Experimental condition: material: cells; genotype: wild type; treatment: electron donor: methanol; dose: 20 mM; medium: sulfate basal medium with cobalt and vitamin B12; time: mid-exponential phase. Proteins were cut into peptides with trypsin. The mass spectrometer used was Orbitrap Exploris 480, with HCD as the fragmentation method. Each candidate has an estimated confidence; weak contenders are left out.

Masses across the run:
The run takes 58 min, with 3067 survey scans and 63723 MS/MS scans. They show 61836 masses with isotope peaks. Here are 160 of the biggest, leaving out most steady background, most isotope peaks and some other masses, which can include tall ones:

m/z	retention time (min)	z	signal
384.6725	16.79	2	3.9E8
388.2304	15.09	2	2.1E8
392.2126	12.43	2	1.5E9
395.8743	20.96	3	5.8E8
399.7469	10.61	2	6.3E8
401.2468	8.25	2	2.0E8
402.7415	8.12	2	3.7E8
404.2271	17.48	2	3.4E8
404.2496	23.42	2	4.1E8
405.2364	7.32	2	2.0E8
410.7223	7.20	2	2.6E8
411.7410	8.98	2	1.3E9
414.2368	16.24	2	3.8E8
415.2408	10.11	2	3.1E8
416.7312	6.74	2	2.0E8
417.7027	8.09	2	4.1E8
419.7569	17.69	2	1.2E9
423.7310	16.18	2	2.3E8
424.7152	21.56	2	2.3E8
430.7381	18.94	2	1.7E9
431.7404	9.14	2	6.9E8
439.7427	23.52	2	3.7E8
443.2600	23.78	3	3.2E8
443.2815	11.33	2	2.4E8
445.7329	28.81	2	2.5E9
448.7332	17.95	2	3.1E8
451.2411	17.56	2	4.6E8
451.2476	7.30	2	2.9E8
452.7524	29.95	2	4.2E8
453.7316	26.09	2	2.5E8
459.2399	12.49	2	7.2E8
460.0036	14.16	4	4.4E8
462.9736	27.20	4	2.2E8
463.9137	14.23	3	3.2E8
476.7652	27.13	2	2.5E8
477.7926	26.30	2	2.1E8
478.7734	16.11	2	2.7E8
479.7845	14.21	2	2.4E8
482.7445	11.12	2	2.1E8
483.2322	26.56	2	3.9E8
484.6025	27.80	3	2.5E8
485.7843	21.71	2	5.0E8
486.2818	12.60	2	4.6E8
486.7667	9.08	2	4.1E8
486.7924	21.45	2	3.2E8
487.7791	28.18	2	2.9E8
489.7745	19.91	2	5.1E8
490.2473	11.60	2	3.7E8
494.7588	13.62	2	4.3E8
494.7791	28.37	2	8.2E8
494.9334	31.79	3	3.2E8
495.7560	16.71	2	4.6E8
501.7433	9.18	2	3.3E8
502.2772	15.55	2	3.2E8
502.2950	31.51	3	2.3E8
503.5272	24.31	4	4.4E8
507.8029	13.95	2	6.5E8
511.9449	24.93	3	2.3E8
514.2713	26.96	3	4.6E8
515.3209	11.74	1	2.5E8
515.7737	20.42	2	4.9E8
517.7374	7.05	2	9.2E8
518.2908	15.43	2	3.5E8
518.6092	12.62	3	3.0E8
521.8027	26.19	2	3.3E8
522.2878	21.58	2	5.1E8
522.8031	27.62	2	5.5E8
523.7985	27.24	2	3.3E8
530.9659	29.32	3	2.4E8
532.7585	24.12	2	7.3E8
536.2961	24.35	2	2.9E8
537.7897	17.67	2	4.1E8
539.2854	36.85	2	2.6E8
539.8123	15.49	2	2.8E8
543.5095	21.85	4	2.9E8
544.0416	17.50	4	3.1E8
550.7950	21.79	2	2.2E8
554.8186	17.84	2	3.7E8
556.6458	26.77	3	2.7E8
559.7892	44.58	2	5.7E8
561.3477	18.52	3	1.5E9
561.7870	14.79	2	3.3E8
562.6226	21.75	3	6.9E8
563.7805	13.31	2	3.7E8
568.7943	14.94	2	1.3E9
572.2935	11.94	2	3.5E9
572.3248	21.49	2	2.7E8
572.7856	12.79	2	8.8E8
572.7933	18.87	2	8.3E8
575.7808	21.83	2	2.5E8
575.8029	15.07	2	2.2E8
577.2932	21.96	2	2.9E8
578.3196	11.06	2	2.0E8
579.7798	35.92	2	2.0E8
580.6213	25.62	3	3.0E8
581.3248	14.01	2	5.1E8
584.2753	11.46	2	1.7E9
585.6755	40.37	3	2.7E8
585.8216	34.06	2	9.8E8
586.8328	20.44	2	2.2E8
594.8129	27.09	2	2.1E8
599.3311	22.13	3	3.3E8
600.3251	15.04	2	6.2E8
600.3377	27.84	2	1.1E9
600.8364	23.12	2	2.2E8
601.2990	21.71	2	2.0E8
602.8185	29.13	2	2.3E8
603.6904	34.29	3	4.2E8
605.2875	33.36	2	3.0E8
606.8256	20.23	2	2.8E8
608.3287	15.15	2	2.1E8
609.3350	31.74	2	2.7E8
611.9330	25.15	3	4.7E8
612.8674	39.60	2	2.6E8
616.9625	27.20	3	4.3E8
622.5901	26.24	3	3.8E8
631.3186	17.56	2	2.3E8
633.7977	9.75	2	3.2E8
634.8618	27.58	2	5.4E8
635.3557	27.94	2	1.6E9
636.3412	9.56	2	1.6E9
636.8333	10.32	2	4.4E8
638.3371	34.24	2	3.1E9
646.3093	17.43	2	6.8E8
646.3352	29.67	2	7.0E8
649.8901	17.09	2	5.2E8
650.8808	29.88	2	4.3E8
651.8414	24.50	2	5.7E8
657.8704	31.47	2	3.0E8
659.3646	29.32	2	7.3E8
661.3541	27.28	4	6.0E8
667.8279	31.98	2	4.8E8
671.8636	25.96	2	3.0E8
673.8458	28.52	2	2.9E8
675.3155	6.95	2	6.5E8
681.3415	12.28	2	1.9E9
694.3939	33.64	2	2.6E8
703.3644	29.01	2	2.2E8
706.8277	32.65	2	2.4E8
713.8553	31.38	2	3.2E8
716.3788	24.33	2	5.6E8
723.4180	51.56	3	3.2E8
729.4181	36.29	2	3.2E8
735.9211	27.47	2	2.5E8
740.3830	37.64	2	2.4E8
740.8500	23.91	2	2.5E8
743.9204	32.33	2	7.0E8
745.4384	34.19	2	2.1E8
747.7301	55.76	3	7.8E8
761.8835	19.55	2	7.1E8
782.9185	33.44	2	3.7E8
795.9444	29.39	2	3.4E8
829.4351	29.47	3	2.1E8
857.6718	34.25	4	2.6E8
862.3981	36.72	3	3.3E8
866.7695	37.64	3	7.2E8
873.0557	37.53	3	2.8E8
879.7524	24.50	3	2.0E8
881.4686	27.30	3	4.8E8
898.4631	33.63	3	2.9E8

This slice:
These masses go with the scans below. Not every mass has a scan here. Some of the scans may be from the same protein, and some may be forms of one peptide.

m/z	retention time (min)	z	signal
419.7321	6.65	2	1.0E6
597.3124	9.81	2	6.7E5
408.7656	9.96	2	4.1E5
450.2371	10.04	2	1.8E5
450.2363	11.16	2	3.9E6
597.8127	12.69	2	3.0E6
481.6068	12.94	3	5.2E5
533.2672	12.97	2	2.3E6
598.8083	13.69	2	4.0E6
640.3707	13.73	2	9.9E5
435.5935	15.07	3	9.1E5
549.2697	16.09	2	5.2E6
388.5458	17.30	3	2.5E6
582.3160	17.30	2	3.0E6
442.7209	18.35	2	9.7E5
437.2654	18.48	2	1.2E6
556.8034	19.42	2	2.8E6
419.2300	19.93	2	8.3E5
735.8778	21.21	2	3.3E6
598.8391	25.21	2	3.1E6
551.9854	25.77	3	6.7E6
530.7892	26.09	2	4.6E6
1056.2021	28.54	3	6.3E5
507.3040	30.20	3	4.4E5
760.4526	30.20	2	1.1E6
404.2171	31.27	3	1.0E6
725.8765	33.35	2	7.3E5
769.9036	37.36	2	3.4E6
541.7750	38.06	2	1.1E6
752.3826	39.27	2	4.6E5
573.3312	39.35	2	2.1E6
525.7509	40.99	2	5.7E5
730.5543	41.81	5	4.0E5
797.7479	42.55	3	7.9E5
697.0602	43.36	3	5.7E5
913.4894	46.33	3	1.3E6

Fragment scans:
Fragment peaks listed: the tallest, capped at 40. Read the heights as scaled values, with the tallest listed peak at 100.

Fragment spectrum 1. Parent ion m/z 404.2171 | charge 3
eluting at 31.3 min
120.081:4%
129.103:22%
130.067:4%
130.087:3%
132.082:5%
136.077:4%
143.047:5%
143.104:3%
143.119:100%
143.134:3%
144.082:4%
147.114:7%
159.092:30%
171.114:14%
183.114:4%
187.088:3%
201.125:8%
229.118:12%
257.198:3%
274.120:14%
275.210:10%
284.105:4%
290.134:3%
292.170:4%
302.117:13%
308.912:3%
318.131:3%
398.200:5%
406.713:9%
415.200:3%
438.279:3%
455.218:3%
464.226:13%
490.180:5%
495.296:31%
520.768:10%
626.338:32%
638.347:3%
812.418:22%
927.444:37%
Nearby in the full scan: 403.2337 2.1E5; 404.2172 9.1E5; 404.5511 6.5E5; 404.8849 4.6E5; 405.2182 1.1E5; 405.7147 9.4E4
Fragment matches: 147.114 is y1, 275.210 is y2, 438.279 is y3, 495.296 is y4, 626.338 is y5, 812.418 is y6, 406.713 is y6++, 927.444 is y7, 464.226 is y7++, 520.768 is y8++, 171.114 is b2, 129.103 is y1-H2O, 130.087 is y1-NH3, 257.198 is y2-H2O, 398.200 is y6-NH3++, 455.218 is y7-H2O++, 143.119 is a2, 201.125 is internal ID-CO, 229.118 is internal ID, 274.120 is internal DW-CO, 290.134 is internal WM-CO, 292.170 is internal YK, 302.117 is internal DW, 318.131 is internal WM, 415.200 is internal IDW, 490.180 is internal DWMG, 136.077 is imm(Y), 159.092 is imm(W)
Best match: GLIDWMGYKK
Probability: 0.99

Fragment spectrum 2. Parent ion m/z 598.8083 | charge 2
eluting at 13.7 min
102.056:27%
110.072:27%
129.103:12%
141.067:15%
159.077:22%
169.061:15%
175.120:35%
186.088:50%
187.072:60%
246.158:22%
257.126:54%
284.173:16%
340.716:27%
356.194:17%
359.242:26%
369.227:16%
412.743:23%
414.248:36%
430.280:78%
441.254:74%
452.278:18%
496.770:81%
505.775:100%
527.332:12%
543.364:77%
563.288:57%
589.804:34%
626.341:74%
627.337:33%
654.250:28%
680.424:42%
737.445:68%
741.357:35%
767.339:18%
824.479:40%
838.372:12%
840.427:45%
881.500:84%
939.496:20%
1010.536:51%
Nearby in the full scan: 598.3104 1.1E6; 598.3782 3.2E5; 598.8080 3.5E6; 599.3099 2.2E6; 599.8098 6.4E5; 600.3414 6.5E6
Fragment matches: 175.120 is y1, 246.158 is y2, 359.242 is y3, 430.280 is y4, 543.364 is y5, 680.424 is y6, 340.716 is y6++, 737.445 is y7, 369.227 is y7++, 824.479 is y8, 412.743 is y8++, 881.500 is y9, 441.254 is y9++, 1010.536 is y10, 505.775 is y10++, 563.288 is y11++, 187.072 is b2, 654.250 is b7, 767.339 is b8, 838.372 is b9, 496.770 is y10-H2O++, 169.061 is b2-H2O, 159.077 is a2, 589.804 is p-H2O++, 102.056 is imm(E), 110.072 is imm(H)
Best match: ADEGSGHLALAR
Probability: 0.99

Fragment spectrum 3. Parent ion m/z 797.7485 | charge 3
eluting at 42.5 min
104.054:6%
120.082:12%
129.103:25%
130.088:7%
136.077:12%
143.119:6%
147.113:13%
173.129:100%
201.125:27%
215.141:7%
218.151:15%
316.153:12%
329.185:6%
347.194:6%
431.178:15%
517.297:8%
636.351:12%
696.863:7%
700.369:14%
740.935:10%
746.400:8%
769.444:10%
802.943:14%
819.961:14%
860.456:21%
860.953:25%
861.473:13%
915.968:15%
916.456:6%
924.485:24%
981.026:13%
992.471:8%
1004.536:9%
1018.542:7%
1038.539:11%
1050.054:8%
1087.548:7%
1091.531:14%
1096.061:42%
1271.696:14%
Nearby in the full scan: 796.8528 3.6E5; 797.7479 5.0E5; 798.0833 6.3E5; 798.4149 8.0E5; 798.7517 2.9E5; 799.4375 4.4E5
Fragment matches: 147.113 is y1, 218.151 is y2, 347.194 is y3, 517.297 is y5, 696.863 is y12++, 746.400 is y13++, 802.943 is y14++, 860.456 is y15++, 924.485 is y16++, 981.026 is y17++, 1038.539 is y18++, 1096.061 is y19++, 201.125 is b2, 316.153 is b3, 431.178 is b4, 1087.548 is b19++, 129.103 is y1-H2O, 130.088 is y1-NH3, 329.185 is y3-H2O, 915.968 is y16-NH3++, 173.129 is a2, 120.082 is imm(F), 860.953 is y15++ isotope
Best match: SIDDLQDIVDTQRDFLAVEAK
Probability: 0.99

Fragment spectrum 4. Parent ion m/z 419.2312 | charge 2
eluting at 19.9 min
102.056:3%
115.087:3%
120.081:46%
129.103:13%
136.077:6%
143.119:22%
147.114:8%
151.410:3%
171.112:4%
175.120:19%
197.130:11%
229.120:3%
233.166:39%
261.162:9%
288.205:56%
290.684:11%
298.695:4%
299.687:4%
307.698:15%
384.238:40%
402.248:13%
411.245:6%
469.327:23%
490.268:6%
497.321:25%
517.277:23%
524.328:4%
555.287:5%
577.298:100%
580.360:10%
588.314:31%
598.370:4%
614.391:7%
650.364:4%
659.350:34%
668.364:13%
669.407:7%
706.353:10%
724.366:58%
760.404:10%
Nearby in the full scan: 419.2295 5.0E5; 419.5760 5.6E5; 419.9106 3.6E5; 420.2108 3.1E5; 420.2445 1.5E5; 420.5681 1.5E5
Fragment matches: 175.120 is y1, 288.205 is y2, 490.268 is y4, 577.298 is y5, 724.366 is y6, 261.162 is b2, 706.353 is y6-H2O, 233.166 is a2, 229.120 is internal DL, 120.081 is imm(F)
Best match: IFSSDLR
Probability: 0.98
Likely interfering peptide: RLNITAADNLR, 3+, precursor 419.58. Ions: 384.238 is b3, 402.248 is y3, 497.321 is b4, 517.277 is y4, 588.314 is y5, 598.370 is b5, 659.350 is y6, 669.407 is b6, 760.404 is y7

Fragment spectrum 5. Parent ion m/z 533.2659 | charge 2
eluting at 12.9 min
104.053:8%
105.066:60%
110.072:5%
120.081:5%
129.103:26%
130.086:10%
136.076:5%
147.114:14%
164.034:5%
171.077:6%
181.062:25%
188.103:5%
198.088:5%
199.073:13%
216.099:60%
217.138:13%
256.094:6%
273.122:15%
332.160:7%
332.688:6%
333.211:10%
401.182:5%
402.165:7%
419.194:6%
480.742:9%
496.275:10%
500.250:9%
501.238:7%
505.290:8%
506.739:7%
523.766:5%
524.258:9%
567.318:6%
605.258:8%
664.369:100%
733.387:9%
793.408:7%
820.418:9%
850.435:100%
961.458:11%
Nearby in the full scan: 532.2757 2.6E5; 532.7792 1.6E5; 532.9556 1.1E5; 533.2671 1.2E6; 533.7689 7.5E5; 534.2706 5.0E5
Fragment matches: 147.114 is y1, 333.211 is y3, 496.275 is y4, 567.318 is y5, 664.369 is y6, 332.688 is y6++, 793.408 is y7, 850.435 is y8, 216.099 is b2, 273.122 is b3, 402.165 is b4, 129.103 is y1-H2O, 130.086 is y1-NH3, 961.458 is y9-NH3, 480.742 is y9-H2O++, 198.088 is b2-H2O, 199.073 is b2-NH3, 256.094 is b3-NH3, 188.103 is a2, 524.258 is p-H2O++, 332.160 is internal PAY, 419.194 is internal PAYS, 136.076 is imm(Y)
Best match: SQGEPAYSVK
Probability: 0.99

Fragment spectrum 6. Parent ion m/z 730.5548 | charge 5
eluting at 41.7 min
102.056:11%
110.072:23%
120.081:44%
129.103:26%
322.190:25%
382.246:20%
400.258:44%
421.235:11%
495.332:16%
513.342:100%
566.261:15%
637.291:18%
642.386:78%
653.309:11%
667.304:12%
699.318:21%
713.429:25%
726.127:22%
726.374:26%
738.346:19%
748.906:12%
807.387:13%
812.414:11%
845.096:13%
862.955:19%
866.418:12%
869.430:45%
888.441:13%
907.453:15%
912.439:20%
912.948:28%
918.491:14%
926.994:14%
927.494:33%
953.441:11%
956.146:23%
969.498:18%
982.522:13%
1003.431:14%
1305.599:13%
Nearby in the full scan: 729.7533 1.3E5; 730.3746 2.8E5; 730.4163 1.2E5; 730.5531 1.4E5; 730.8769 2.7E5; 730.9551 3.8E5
Fragment matches: 322.190 is y2, 566.261 is y4, 637.291 is y5, 1305.599 is y11, 653.309 is y11++, 807.387 is y23+++, 845.096 is y24+++, 1003.431 is b9, 888.441 is b17-H2O++, 102.056 is imm(E), 110.072 is imm(H), 120.081 is imm(F)
Best match: VSSYHDANELLAVADHAGATAIHPGYGFFAEDFR
Probability: 0.60

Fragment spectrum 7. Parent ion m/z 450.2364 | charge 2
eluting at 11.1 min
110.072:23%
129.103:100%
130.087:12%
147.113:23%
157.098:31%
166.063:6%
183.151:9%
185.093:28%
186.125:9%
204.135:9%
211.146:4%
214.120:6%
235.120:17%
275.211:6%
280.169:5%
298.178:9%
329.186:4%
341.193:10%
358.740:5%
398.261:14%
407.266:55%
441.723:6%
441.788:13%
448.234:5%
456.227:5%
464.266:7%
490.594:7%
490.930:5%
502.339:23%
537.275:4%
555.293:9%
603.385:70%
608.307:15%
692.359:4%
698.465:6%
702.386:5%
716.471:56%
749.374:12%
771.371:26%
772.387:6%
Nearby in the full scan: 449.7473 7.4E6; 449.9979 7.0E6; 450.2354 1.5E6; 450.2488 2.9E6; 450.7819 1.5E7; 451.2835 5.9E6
Fragment matches: 147.113 is y1, 537.275 is y4, 608.307 is y5, 771.371 is y6, 129.103 is y1-H2O, 130.087 is y1-NH3, 441.723 is p-NH3++
Best match: KYANFEK
Probability: 0.90

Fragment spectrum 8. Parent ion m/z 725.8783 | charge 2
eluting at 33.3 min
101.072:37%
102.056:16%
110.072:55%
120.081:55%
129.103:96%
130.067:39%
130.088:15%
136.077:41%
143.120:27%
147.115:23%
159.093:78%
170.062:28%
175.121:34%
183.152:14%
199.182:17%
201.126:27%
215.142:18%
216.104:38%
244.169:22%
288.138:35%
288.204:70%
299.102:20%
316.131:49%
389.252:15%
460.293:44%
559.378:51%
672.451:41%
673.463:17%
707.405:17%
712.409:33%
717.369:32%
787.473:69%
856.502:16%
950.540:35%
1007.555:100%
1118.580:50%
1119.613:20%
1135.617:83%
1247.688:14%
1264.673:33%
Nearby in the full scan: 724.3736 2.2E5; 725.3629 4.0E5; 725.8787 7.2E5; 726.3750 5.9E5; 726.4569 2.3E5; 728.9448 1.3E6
Fragment matches: 175.121 is y1, 288.204 is y2, 389.252 is y3, 460.293 is y4, 672.451 is y6, 787.473 is y7, 950.540 is y8, 1007.555 is y9, 1135.617 is y10, 1264.673 is y11, 316.131 is b2, 1118.580 is y10-NH3, 288.138 is a2, 717.369 is p-NH3++, 215.142 is internal TI, 101.072 is imm(Q), 102.056 is imm(E), 136.077 is imm(Y), 159.093 is imm(W)
Best match: WEQGYDIVATIR
Probability: 0.99

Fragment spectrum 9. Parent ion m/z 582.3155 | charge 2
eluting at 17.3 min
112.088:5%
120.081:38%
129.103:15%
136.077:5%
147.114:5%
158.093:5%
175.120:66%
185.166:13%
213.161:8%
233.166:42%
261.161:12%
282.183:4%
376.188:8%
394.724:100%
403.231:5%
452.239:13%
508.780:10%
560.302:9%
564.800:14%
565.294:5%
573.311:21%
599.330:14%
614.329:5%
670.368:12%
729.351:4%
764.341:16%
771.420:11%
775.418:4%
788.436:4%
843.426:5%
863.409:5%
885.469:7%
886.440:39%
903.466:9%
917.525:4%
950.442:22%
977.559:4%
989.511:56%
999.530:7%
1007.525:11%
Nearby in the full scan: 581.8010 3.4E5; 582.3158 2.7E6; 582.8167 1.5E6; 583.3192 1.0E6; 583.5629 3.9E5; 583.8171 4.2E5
Fragment matches: 175.120 is y1, 403.231 is y3, 788.436 is y7, 394.724 is y7++, 903.466 is y8, 452.239 is y8++, 508.780 is y9++, 261.161 is b2, 376.188 is b3, 989.511 is b9, 158.093 is y1-NH3, 599.330 is y5-NH3, 670.368 is y6-NH3, 771.420 is y7-NH3, 886.440 is y8-NH3, 999.530 is y9-NH3, 233.166 is a2, 573.311 is p-H2O++, 112.088 is imm(R-NH3), 120.081 is imm(F)
Best match: FLDTAGRIDR
Probability: 0.99

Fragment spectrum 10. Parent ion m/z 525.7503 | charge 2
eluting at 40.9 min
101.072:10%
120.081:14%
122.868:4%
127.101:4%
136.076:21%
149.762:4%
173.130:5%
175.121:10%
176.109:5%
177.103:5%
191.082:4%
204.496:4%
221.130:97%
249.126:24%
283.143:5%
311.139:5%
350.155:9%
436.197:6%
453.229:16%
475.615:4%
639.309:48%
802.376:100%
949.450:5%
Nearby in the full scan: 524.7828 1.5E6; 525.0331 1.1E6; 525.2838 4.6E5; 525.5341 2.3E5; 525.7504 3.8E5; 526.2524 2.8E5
Fragment matches: 175.121 is y1, 453.229 is y3, 639.309 is y4, 802.376 is y5, 949.450 is y6, 249.126 is b2, 436.197 is y3-NH3, 221.130 is a2, 350.155 is internal YW, 120.081 is imm(F), 136.076 is imm(Y)
Best match: TFYWFMR
Probability: 0.99

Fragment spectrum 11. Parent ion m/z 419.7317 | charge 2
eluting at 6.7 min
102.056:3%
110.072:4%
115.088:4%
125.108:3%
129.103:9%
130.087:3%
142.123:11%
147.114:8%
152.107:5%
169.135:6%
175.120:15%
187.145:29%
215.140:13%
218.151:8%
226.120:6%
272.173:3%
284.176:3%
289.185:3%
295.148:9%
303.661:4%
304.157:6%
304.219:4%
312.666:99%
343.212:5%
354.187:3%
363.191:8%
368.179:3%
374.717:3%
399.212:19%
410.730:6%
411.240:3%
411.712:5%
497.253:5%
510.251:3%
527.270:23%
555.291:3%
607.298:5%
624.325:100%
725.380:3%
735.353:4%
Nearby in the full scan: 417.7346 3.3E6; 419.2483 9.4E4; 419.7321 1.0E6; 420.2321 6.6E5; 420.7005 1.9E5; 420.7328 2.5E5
Fragment matches: 175.120 is y1, 399.212 is y3, 527.270 is y4, 624.325 is y5, 312.666 is y5++, 363.191 is y6++, 215.140 is b2, 607.298 is y5-NH3, 303.661 is y5-H2O++, 354.187 is y6-H2O++, 187.145 is a2, 410.730 is p-H2O++, 226.120 is internal PQ, 110.072 is imm(H)
Best match: LTPQSHR
Probability: 0.99

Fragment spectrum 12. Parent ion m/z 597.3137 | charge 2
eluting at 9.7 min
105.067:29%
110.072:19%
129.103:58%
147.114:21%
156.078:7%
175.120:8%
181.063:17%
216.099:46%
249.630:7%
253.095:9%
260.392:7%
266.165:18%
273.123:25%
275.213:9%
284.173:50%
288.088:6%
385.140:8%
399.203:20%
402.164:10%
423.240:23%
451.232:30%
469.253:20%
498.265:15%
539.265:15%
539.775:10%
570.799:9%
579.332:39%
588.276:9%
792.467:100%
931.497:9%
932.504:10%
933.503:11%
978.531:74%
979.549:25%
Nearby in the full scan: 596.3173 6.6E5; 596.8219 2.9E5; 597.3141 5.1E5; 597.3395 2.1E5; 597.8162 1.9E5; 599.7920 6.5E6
Compared with scan 5, this peptide measures about 128.10 Da heavier. The peaks in common include scan 5's b2, b3, b4 and y1. Moved by the same mass: scan 5's y6 to 792.467 (y7 here), y8 to 978.531 (y9 here).
Fragment matches: 147.114 is y1, 275.213 is y2, 792.467 is y7, 978.531 is y9, 216.099 is b2, 273.123 is b3, 402.164 is b4, 129.103 is y1-H2O, 385.140 is b4-NH3
Best match: SQGEPAYSVKK
Probability: 0.99

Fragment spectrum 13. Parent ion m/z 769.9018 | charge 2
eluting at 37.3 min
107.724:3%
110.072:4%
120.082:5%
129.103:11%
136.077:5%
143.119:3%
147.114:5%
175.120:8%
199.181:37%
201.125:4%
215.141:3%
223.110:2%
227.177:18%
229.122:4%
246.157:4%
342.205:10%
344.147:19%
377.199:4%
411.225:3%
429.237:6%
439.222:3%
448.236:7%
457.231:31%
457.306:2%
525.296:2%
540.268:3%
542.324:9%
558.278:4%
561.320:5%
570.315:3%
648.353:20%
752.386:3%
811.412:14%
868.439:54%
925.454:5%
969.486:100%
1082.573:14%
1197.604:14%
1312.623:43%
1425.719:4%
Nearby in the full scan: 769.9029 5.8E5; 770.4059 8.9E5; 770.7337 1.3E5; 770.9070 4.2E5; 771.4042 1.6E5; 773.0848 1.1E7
Fragment matches: 175.120 is y1, 246.157 is y2, 377.199 is y3, 448.236 is y4, 561.320 is y5, 648.353 is y6, 811.412 is y7, 868.439 is y8, 969.486 is y9, 1082.573 is y10, 1197.604 is y11, 1312.623 is y12, 1425.719 is y13, 227.177 is b2, 342.205 is b3, 457.231 is b4, 570.315 is b5, 439.222 is b4-H2O, 199.181 is a2, 429.237 is a4, 542.324 is a5, 201.125 is internal SL, 215.141 is internal IT, 229.122 is internal LD, 344.147 is internal LDD, 136.077 is imm(Y)
Best match: LLDDITGYSLAMAR
Probability: 0.99

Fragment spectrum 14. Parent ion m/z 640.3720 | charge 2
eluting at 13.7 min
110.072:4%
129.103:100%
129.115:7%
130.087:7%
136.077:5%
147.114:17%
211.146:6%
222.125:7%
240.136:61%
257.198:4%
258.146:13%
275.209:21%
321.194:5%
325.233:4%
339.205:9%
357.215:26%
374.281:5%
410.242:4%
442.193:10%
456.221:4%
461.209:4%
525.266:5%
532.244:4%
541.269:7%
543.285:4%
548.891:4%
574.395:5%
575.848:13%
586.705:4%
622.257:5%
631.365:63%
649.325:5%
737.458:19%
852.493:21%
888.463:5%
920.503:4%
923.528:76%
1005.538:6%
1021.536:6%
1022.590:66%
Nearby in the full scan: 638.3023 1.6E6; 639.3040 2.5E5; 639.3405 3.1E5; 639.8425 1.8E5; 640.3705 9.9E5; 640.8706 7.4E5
Fragment matches: 147.114 is y1, 275.209 is y2, 374.281 is y3, 574.395 is y5, 737.458 is y6, 852.493 is y7, 923.528 is y8, 1022.590 is y9, 575.848 is y10++, 258.146 is b2, 357.215 is b3, 543.285 is b5, 1005.538 is b9, 129.103 is y1-H2O, 130.087 is y1-NH3, 257.198 is y2-H2O, 240.136 is b2-H2O, 339.205 is b3-H2O, 410.242 is b4-H2O, 525.266 is b5-H2O, 888.463 is b8-H2O, 631.365 is p-H2O++, 136.077 is imm(Y)
Best match: EKVADYSLVKK
Probability: 0.99

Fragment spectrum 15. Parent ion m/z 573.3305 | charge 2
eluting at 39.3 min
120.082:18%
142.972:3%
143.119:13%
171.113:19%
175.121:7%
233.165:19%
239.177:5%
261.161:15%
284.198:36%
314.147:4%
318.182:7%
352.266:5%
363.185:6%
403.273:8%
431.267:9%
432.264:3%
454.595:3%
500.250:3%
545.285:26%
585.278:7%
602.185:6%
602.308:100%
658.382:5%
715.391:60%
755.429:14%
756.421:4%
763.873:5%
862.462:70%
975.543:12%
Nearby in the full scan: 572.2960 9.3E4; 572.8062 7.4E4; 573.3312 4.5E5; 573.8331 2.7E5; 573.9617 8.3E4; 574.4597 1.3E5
Fragment matches: 175.121 is y1, 545.285 is y4, 602.308 is y5, 715.391 is y6, 862.462 is y7, 975.543 is y8, 171.113 is b2, 284.198 is b3, 431.267 is b4, 585.278 is y5-NH3, 143.119 is a2, 403.273 is a4, 233.165 is internal IF-CO, 261.161 is internal IF, 318.182 is internal FIG, 120.082 is imm(F)
Best match: GLIFIGPSWR
Probability: 0.99

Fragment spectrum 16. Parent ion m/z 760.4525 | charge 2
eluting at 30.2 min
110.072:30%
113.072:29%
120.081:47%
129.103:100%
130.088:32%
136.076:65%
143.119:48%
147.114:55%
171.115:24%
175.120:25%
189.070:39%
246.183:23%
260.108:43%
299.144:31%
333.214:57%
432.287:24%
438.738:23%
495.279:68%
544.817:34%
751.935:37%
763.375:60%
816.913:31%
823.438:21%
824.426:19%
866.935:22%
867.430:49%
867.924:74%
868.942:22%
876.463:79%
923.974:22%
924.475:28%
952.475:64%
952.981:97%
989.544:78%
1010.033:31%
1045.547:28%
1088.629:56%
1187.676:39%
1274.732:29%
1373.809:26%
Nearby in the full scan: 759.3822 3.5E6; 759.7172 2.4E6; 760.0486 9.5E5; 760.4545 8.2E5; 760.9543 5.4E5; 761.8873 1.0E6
Fragment matches: 147.114 is y1, 246.183 is y2, 333.214 is y3, 432.287 is y4, 763.375 is b7, 876.463 is b8, 438.738 is b8++, 989.544 is b9, 495.279 is b9++, 1088.629 is b10, 544.817 is b10++, 1187.676 is b11, 1274.732 is b12, 1373.809 is b13, 129.103 is y1-H2O, 130.088 is y1-NH3, 751.935 is p-NH3++, 136.076 is imm(Y)
Best match: RYATVGDIIVVSVK
Probability: 0.99

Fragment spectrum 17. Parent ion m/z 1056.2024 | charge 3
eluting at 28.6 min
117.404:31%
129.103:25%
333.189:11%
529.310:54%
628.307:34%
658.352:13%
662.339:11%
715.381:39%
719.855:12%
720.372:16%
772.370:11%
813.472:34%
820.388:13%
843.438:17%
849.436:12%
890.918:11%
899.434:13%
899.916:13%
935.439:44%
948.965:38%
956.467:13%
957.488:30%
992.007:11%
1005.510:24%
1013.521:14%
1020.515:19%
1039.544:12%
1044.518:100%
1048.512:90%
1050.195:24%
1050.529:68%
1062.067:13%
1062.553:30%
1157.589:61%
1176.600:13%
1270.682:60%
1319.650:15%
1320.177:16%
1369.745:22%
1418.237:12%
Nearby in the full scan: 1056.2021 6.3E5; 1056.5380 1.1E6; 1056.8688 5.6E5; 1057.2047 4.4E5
Fragment matches: 333.189 is y3, 529.310 is y5, 658.352 is y6, 715.381 is y7, 843.438 is y8, 957.488 is y9, 1044.518 is y10, 1157.589 is y11, 1270.682 is y12, 1369.745 is y13, 628.307 is b6, 772.370 is b8, 935.439 is b9, 1048.512 is b10, 1176.600 is b11, 662.339 is b12++, 719.855 is b13++, 820.388 is b15++, 899.434 is b17++, 948.965 is b18++, 1005.510 is b19++, 1062.067 is b20++, 1319.650 is b25++, 890.918 is b17-NH3++, 1020.515 is a10, 1050.195 is p-H2O+++, 1050.529 is p-NH3+++
Best match: EVGRADGSYIKFDSNSAVLLSNQGEPVGTR
Probability: 0.99

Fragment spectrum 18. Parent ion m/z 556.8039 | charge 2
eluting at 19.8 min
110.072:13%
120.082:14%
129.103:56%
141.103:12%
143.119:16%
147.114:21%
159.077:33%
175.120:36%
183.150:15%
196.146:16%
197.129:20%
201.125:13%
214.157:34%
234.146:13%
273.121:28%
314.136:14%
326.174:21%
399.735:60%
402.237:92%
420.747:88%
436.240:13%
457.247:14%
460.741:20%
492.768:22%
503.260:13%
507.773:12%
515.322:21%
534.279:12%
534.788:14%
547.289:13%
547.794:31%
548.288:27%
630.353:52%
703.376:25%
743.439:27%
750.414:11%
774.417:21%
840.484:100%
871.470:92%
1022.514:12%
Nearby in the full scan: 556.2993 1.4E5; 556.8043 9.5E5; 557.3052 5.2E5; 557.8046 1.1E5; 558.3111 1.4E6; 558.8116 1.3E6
Fragment matches: 147.114 is y1, 234.146 is y2, 402.237 is y4, 515.322 is y5, 630.353 is y6, 743.439 is y7, 840.484 is y8, 420.747 is y8++, 159.077 is b2, 273.121 is b3, 129.103 is y1-H2O, 547.794 is p-H2O++, 548.288 is p-NH3++, 326.174 is internal PID
Best match: TGNPIDIPASK
Probability: 0.99

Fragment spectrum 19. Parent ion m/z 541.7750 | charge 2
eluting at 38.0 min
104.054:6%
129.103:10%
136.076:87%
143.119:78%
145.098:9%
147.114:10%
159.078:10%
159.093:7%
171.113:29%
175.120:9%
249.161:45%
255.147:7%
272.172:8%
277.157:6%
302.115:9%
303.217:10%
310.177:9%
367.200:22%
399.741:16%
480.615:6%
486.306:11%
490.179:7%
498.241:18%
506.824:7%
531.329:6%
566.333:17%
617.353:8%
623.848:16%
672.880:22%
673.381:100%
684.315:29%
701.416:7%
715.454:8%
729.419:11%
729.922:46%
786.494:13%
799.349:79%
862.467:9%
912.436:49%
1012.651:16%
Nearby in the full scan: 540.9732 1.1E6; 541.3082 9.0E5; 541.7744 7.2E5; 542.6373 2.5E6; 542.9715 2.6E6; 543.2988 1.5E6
Relative to scan 1, this peptide measures about 128.09 Da lighter. Recurring here: scan 1's b2 and y1. Moved by the same mass: scan 1's y3 to 310.177 (y2 here), y4 to 367.200 (y3 here), y5 to 498.241 (y4 here), y6 to 684.315 (y5 here), y7 to 799.349 (y6 here).
Fragment matches: 147.114 is y1, 310.177 is y2, 367.200 is y3, 498.241 is y4, 684.315 is y5, 799.349 is y6, 912.436 is y7, 171.113 is b2, 129.103 is y1-H2O, 143.119 is a2, 302.115 is internal DW, 490.179 is internal DWMG, 104.054 is imm(M), 136.076 is imm(Y), 159.093 is imm(W)
Best match: GLIDWMGYK
Probability: 0.99

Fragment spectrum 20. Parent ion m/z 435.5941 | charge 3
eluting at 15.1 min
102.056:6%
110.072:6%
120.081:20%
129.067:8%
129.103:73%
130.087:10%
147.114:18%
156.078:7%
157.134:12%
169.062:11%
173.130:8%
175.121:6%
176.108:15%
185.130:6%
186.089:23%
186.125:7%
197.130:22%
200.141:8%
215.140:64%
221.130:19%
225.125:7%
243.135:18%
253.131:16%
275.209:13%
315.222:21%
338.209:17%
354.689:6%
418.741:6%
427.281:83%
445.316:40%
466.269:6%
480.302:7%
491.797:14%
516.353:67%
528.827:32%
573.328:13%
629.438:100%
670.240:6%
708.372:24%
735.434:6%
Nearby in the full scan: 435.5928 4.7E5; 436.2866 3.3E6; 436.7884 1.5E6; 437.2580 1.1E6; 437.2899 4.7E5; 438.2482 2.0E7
Fragment matches: 147.114 is y1, 480.302 is y9++, 528.827 is y10++, 129.103 is y1-H2O, 130.087 is y1-NH3, 221.130 is a2, 120.081 is imm(F)
Best match: FTPGKTLKDAVK
Probability: 0.90

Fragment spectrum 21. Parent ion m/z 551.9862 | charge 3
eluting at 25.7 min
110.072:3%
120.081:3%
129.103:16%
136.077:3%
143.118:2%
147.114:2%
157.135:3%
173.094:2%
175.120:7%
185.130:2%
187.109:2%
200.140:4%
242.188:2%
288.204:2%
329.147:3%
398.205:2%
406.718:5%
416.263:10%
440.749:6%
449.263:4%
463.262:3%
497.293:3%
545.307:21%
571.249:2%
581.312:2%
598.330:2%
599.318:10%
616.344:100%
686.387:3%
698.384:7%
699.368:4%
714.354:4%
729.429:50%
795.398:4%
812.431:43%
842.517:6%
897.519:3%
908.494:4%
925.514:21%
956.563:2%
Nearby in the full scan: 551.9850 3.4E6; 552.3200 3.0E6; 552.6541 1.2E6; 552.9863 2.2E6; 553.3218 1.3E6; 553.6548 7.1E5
Fragment matches: 175.120 is y1, 288.204 is y2, 416.263 is y3, 545.307 is y4, 616.344 is y5, 729.429 is y6, 842.517 is y7, 956.563 is y8, 242.188 is b2, 599.318 is b6, 698.384 is b7, 812.431 is b8, 406.718 is b8++, 925.514 is b9, 463.262 is b9++, 598.330 is y5-H2O, 581.312 is b6-H2O, 795.398 is b8-NH3, 398.205 is b8-NH3++, 908.494 is b9-NH3, 897.519 is a9, 157.135 is internal IA-CO, 185.130 is internal IA, 329.147 is internal DVN
Best match: IKGQGDVNIIAEQIR
Probability: 0.98

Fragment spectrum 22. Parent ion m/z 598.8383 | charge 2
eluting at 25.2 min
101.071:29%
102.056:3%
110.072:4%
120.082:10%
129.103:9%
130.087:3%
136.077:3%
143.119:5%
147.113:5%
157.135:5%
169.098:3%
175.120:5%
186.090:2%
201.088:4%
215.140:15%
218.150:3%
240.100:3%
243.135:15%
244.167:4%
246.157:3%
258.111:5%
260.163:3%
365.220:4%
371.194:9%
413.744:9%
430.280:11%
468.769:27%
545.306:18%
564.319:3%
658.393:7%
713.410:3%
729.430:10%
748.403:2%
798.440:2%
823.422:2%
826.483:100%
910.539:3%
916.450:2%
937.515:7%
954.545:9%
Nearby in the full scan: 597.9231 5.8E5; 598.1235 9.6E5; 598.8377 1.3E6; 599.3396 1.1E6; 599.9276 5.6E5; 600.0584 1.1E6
Fragment matches: 175.120 is y1, 246.157 is y2, 430.280 is y4, 545.306 is y5, 658.393 is y6, 729.430 is y7, 365.220 is y7++, 826.483 is y8, 413.744 is y8++, 954.545 is y9, 243.135 is b2, 371.194 is b3, 937.515 is y9-NH3, 468.769 is y9-H2O++, 215.140 is a2, 169.098 is internal PA, 240.100 is internal EQ-H2O, 258.111 is internal EQ, 101.071 is imm(Q), 102.056 is imm(E)
Best match: LEQPAIDAIAR
Probability: 0.99

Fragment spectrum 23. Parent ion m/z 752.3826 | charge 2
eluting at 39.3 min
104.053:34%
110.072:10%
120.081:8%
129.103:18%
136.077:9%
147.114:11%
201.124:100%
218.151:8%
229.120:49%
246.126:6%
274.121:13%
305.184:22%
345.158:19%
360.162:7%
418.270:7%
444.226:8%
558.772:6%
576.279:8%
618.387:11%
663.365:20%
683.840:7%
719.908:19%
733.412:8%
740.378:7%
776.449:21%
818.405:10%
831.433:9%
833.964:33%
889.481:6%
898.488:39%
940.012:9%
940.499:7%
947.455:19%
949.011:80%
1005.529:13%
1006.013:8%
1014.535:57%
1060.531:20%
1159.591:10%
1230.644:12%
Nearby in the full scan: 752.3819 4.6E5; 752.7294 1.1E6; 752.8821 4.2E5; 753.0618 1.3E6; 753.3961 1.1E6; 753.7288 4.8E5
Fragment matches: 576.279 is y6, 818.405 is y8, 947.455 is y9, 1060.531 is y10, 1159.591 is y11, 1230.644 is y12, 274.121 is b2, 345.158 is b3, 444.226 is b4, 246.126 is a2
Best match: SWAVIEELSAADGR
Probability: 0.90
Likely interfering peptide: DLMTEDLIALRHDDSLLSAK, 3+, precursor 752.73. Ions: 147.114 is y1, 218.151 is y2, 229.120 is b2, 305.184 is y3, 360.162 is b3, 418.270 is y4, 618.387 is y6, 733.412 is y7

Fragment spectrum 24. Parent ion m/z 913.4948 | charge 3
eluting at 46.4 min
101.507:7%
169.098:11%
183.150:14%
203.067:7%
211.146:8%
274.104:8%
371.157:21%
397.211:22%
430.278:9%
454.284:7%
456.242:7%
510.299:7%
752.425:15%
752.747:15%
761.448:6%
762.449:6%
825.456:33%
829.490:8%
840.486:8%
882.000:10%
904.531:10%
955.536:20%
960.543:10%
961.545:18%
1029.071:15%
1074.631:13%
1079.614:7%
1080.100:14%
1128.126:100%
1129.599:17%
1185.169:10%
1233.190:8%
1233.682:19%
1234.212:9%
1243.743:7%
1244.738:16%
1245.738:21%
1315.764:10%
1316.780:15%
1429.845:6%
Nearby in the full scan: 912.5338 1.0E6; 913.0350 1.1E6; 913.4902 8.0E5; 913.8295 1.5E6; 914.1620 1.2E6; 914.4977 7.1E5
Fragment matches: 430.278 is y4, 825.456 is y15++, 882.000 is y16++, 955.536 is y17++, 1029.071 is y18++, 1128.126 is y20++, 1233.190 is y22++, 203.067 is b2, 274.104 is b3, 371.157 is b4, 169.098 is internal AP, 183.150 is internal PL-CO, 211.146 is internal PL, 397.211 is internal DAPL, 1233.682 is y22++ isotope
Best match: SDAPLPTFFLPAERLEQPAIDAIAR
Probability: 0.90

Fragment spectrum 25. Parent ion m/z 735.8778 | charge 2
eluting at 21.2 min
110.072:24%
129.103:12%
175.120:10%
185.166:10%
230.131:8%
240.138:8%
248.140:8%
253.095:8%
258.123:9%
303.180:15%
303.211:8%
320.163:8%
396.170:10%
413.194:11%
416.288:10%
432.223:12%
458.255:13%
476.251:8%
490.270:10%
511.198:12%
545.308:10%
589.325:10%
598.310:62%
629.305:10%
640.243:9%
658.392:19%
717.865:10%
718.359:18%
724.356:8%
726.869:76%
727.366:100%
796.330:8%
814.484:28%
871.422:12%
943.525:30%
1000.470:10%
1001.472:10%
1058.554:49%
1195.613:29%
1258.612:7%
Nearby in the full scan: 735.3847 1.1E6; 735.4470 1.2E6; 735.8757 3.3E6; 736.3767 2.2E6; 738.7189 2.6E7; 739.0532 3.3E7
Fragment matches: 175.120 is y1, 303.180 is y2, 432.223 is y3, 545.308 is y4, 658.392 is y5, 814.484 is y7, 943.525 is y8, 1058.554 is y9, 1195.613 is y10, 598.310 is y10++, 413.194 is b3, 258.123 is b2-H2O, 396.170 is b3-NH3, 511.198 is b4-NH3, 640.243 is b5-NH3, 796.330 is b7-NH3, 248.140 is a2, 726.869 is p-H2O++, 727.366 is p-NH3++, 253.095 is internal HD, 110.072 is imm(H)
Best match: QFHDEGVLIEQR
Probability: 0.99
Likely interfering peptide: LVEKEFHEPWR, 2+, precursor 735.38. Ions: 458.255 is y3, 724.356 is y5, 871.422 is y6, 1000.470 is y7

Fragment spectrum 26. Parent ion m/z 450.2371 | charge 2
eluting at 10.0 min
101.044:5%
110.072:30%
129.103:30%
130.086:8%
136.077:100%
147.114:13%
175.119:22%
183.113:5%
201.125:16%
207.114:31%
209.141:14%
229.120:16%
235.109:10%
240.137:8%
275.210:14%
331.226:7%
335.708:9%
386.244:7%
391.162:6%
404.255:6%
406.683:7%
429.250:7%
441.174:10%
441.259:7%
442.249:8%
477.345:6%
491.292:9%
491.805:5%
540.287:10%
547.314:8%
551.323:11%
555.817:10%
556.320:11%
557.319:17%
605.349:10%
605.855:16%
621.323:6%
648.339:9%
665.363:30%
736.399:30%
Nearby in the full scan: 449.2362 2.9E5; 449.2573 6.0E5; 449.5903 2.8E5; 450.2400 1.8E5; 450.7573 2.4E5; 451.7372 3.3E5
Fragment matches: 147.114 is y1, 275.210 is y2, 404.255 is y3, 551.323 is y4, 665.363 is y5, 736.399 is y6, 235.109 is b2, 129.103 is y1-H2O, 130.086 is y1-NH3, 386.244 is y3-H2O, 648.339 is y5-NH3, 207.114 is a2, 391.162 is internal NFE, 136.077 is imm(Y)
Best match: YANFEKK
Probability: 0.99

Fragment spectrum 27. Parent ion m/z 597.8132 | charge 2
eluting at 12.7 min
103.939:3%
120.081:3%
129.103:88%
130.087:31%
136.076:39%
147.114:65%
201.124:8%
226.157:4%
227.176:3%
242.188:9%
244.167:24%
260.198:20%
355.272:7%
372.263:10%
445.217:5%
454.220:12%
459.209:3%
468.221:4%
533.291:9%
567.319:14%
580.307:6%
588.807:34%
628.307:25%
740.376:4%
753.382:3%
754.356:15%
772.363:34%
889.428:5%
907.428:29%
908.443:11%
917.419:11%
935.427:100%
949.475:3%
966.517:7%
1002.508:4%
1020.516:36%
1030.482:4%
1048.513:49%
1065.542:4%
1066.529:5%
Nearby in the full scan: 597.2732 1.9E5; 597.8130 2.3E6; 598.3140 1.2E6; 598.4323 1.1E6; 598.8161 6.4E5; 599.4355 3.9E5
Compared with scan 17, the neutral mass is about 1971.97 Da lighter. Recurring here: that scan's b6, b8, b9 and b10.
Fragment matches: 147.114 is y1, 260.198 is y2, 567.319 is y5, 753.382 is y7, 533.291 is y10++, 628.307 is b6, 772.363 is b8, 935.427 is b9, 468.221 is b9++, 1048.513 is b10, 129.103 is y1-H2O, 130.087 is y1-NH3, 242.188 is y2-H2O, 949.475 is y9-NH3, 754.356 is b8-H2O, 917.419 is b9-H2O, 459.209 is b9-H2O++, 201.124 is a2, 907.428 is a9, 1020.516 is a10, 588.807 is p-H2O++, 136.076 is imm(Y)
Best match: EVGRADGSYIK
Probability: 0.99

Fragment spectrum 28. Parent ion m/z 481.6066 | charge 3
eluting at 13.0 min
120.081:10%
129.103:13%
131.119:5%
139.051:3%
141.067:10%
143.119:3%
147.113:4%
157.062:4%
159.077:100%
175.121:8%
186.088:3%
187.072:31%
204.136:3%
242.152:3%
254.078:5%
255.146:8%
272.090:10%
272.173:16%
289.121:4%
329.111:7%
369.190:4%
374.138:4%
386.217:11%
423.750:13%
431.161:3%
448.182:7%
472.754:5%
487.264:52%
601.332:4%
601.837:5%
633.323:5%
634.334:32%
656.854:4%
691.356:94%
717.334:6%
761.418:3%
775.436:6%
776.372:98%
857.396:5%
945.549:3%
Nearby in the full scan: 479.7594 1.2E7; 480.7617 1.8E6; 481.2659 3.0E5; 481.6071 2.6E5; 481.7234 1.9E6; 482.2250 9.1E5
Fragment matches: 147.113 is y1, 204.136 is y2, 775.436 is y8, 945.549 is y10, 601.332 is y13++, 242.152 is b2, 129.103 is y1-H2O, 656.854 is y14-NH3++, 601.837 is y13++ isotope
Best match: IQANAGIATKAEAGK
Probability: 0.90

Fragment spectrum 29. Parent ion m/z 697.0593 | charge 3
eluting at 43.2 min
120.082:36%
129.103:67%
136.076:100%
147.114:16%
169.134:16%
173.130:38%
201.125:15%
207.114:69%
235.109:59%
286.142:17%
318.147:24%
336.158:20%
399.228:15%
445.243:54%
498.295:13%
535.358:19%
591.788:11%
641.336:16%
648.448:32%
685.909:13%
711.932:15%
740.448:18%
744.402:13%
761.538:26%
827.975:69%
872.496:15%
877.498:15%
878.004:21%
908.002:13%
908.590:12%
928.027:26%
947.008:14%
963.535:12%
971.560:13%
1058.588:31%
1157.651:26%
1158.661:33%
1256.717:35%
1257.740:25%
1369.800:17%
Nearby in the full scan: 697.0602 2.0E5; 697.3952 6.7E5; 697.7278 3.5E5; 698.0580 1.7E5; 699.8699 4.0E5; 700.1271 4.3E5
Fragment matches: 147.114 is y1, 445.243 is y4, 744.402 is y7, 872.496 is y8, 971.560 is y9, 1058.588 is y10, 1157.651 is y11, 1256.717 is y12, 1369.800 is y13, 827.975 is y16++, 877.498 is y17++, 928.027 is y18++, 963.535 is y19++, 235.109 is b2, 336.158 is b3, 129.103 is y1-H2O, 318.147 is b3-H2O, 207.114 is a2, 173.130 is internal TV-CO, 201.125 is internal TV, 286.142 is internal GDI, 399.228 is internal GDII, 136.076 is imm(Y), 878.004 is y17++ isotope, 1158.661 is y11 isotope
Best match: YATVGDIIVVSVKDALPNSK
Probability: 0.99

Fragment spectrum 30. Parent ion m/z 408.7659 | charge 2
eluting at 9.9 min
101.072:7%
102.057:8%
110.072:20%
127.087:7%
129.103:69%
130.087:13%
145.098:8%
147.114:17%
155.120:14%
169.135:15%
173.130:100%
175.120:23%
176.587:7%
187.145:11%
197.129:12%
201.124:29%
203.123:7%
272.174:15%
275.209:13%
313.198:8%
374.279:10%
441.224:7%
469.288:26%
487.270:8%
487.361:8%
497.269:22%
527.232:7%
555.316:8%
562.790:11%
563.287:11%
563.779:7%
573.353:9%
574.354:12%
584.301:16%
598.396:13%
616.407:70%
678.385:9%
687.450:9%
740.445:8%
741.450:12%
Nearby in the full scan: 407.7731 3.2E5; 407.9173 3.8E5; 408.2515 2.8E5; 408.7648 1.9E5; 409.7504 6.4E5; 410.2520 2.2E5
Fragment matches: 147.114 is y1, 275.209 is y2, 374.279 is y3, 487.361 is y4, 616.407 is y5, 201.124 is b2, 129.103 is y1-H2O, 130.087 is y1-NH3, 598.396 is y5-H2O, 173.130 is a2, 102.057 is imm(E)
Best match: TVELVKK
Probability: 0.99

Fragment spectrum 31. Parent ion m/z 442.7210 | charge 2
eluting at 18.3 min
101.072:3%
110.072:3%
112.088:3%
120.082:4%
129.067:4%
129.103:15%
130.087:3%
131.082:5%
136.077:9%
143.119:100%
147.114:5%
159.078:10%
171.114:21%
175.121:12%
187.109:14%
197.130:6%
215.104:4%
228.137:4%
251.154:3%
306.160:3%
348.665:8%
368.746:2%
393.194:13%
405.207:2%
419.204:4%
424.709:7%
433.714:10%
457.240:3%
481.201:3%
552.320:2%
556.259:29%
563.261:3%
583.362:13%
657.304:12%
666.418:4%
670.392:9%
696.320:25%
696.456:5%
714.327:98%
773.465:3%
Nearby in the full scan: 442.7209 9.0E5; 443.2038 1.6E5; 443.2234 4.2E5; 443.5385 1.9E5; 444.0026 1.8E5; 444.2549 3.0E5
Fragment matches: 175.121 is y1, 306.160 is y2, 393.194 is y3, 556.259 is y4, 657.304 is y5, 714.327 is y6, 171.114 is b2, 228.137 is b3, 696.320 is y6-H2O, 348.665 is y6-H2O++, 405.207 is y7-H2O++, 143.119 is a2, 433.714 is p-H2O++, 131.082 is internal GT-CO, 159.078 is internal GT, 112.088 is imm(R-NH3), 136.077 is imm(Y)
Best match: GLGTYSMR
Probability: 0.99

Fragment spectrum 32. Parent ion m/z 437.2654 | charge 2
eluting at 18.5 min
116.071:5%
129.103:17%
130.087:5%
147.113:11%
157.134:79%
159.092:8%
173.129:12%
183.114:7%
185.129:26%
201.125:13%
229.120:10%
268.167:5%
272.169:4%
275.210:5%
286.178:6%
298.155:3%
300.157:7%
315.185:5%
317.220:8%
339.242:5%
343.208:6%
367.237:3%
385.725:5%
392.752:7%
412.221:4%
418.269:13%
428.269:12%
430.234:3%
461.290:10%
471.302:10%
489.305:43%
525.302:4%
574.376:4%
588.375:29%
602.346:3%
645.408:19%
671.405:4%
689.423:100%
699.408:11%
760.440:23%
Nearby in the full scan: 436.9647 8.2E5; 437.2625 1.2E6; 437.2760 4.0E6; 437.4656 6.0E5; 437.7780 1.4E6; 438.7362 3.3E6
Fragment matches: 147.113 is y1, 275.210 is y2, 461.290 is y3, 574.376 is y4, 645.408 is y5, 760.440 is y6, 229.120 is b2, 300.157 is b3, 129.103 is y1-H2O, 130.087 is y1-NH3, 201.125 is a2, 428.269 is internal IWK, 159.092 is imm(W)
Best match: LDAIWKK
Probability: 0.95
Likely interfering peptide: ALTVATGIK, 2+, precursor 437.28. Ions: 185.129 is b2, 286.178 is b3, 317.220 is y3, 418.269 is y4, 489.305 is y5, 588.375 is y6, 689.423 is y7

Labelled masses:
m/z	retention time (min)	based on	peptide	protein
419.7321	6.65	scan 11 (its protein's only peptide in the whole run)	LTPQSHR	Toxin-antitoxin system HicB family antitoxin (A0A4P6HQ05) (rests on one peptide)
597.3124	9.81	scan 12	SQGEPAYSVKK	Glycosyltransferase (A0A4P6HYF9)
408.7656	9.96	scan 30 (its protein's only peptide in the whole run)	TVELVKK	frr (rests on one peptide)
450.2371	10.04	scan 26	YANFEKK	rpmE
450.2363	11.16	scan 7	KYANFEK	rpmE
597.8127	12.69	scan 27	EVGRADGSYIK	rplN
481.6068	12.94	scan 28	IQANAGIATKAEAGK	HU family DNA-binding protein (A0A4P6HI84)
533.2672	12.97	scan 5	SQGEPAYSVK	Glycosyltransferase (A0A4P6HYF9)
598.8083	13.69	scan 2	ADEGSGHLALAR	biotin carboxylase (A0A4P6HSN2)
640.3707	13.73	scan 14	EKVADYSLVKK	Glycosyltransferase (A0A4P6HYF9)
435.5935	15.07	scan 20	FTPGKTLKDAVK	HU family DNA-binding protein (A0A4P6HI84)
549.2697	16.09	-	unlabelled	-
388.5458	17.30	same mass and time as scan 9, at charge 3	FLDTAGRIDR	rpmE
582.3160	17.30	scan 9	FLDTAGRIDR	rpmE
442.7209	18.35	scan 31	GLGTYSMR	Sensor histidine kinase (A0A4P6HM27)
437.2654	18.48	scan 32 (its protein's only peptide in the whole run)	LDAIWKK	Uncharacterized protein (A0A4P6HV63) (rests on one peptide)
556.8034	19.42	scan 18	TGNPIDIPASK	HU family DNA-binding protein (A0A4P6HI84)
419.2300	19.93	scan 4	IFSSDLR	Sensor histidine kinase (A0A4P6HM27)
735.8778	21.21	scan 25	QFHDEGVLIEQR	biotin carboxylase (A0A4P6HSN2)
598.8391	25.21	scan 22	LEQPAIDAIAR	Sensor histidine kinase (A0A4P6HM27)
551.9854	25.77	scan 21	IKGQGDVNIIAEQIR	biotin carboxylase (A0A4P6HSN2)
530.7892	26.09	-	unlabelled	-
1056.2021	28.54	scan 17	EVGRADGSYIKFDSNSAVLLSNQGEPVGTR	rplN
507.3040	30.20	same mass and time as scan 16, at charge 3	RYATVGDIIVVSVK	rplN
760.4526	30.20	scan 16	RYATVGDIIVVSVK	rplN
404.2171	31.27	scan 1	GLIDWMGYKK	Glycosyltransferase (A0A4P6HYF9)
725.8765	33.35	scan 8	WEQGYDIVATIR	Glycosyltransferase (A0A4P6HYF9)
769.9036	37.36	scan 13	LLDDITGYSLAMAR	biotin carboxylase (A0A4P6HSN2)
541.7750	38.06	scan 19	GLIDWMGYK	Glycosyltransferase (A0A4P6HYF9)
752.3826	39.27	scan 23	SWAVIEELSAADGR	Glycosyltransferase (A0A4P6HYF9)
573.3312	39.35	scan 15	GLIFIGPSWR	biotin carboxylase (A0A4P6HSN2)
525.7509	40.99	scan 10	TFYWFMR	Glycosyltransferase (A0A4P6HYF9)
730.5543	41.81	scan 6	VSSYHDANELLAVADHAGATAIHPGYGFFAEDFR (uncertain)	biotin carboxylase (A0A4P6HSN2), if the peptide is right
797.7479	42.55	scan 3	SIDDLQDIVDTQRDFLAVEAK	Sensor histidine kinase (A0A4P6HM27)
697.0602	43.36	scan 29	YATVGDIIVVSVKDALPNSK	rplN
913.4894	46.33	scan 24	SDAPLPTFFLPAERLEQPAIDAIAR	Sensor histidine kinase (A0A4P6HM27)

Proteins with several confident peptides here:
- Scans 1, 5, 8, 10, 12, 14, 19 and 23: 8 peptides of Glycosyltransferase (C3Y92_03570, A0A4P6HYF9, Solidesulfovibrio carbinolicus). These scans cover residues 61-74, 124-146, 151-157, 194-203 and 214-224 of its 327 residues.
- Scans 2, 13, 15, 21 and 25: 5 peptides of biotin carboxylase (C3Y92_14710, A0A4P6HSN2, Solidesulfovibrio carbinolicus). These scans cover residues 38-49, 104-113, 206-217, 276-289 and 331-345 of its 472 residues. Scan 6 may belong here too.
- Scans 3, 4, 22, 24 and 31: 5 peptides of Sensor histidine kinase (C3Y92_11260, A0A4P6HM27, Solidesulfovibrio carbinolicus). These scans cover residues 2-26, 207-227, 270-276 and 342-349 of its 378 residues.
- Scans 7, 9 and 26: 3 peptides of Large ribosomal subunit protein bL31 (rpmE, A0A4P6HJX7, Solidesulfovibrio carbinolicus). These scans cover residues 50-59 and 63-70 of its 71 residues.
- Scans 16, 17, 27 and 29: 4 peptides of Large ribosomal subunit protein uL14 (rplN, A0A4P6HMI7, Solidesulfovibrio carbinolicus). These scans cover residues 31-51 and 68-97 of its 122 residues.
- Scans 18, 20 and 28: 3 peptides of HU family DNA-binding protein (C3Y92_04360, A0A4P6HI84, Solidesulfovibrio carbinolicus). These scans cover residues 10-24, 66-76 and 80-91 of its 91 residues.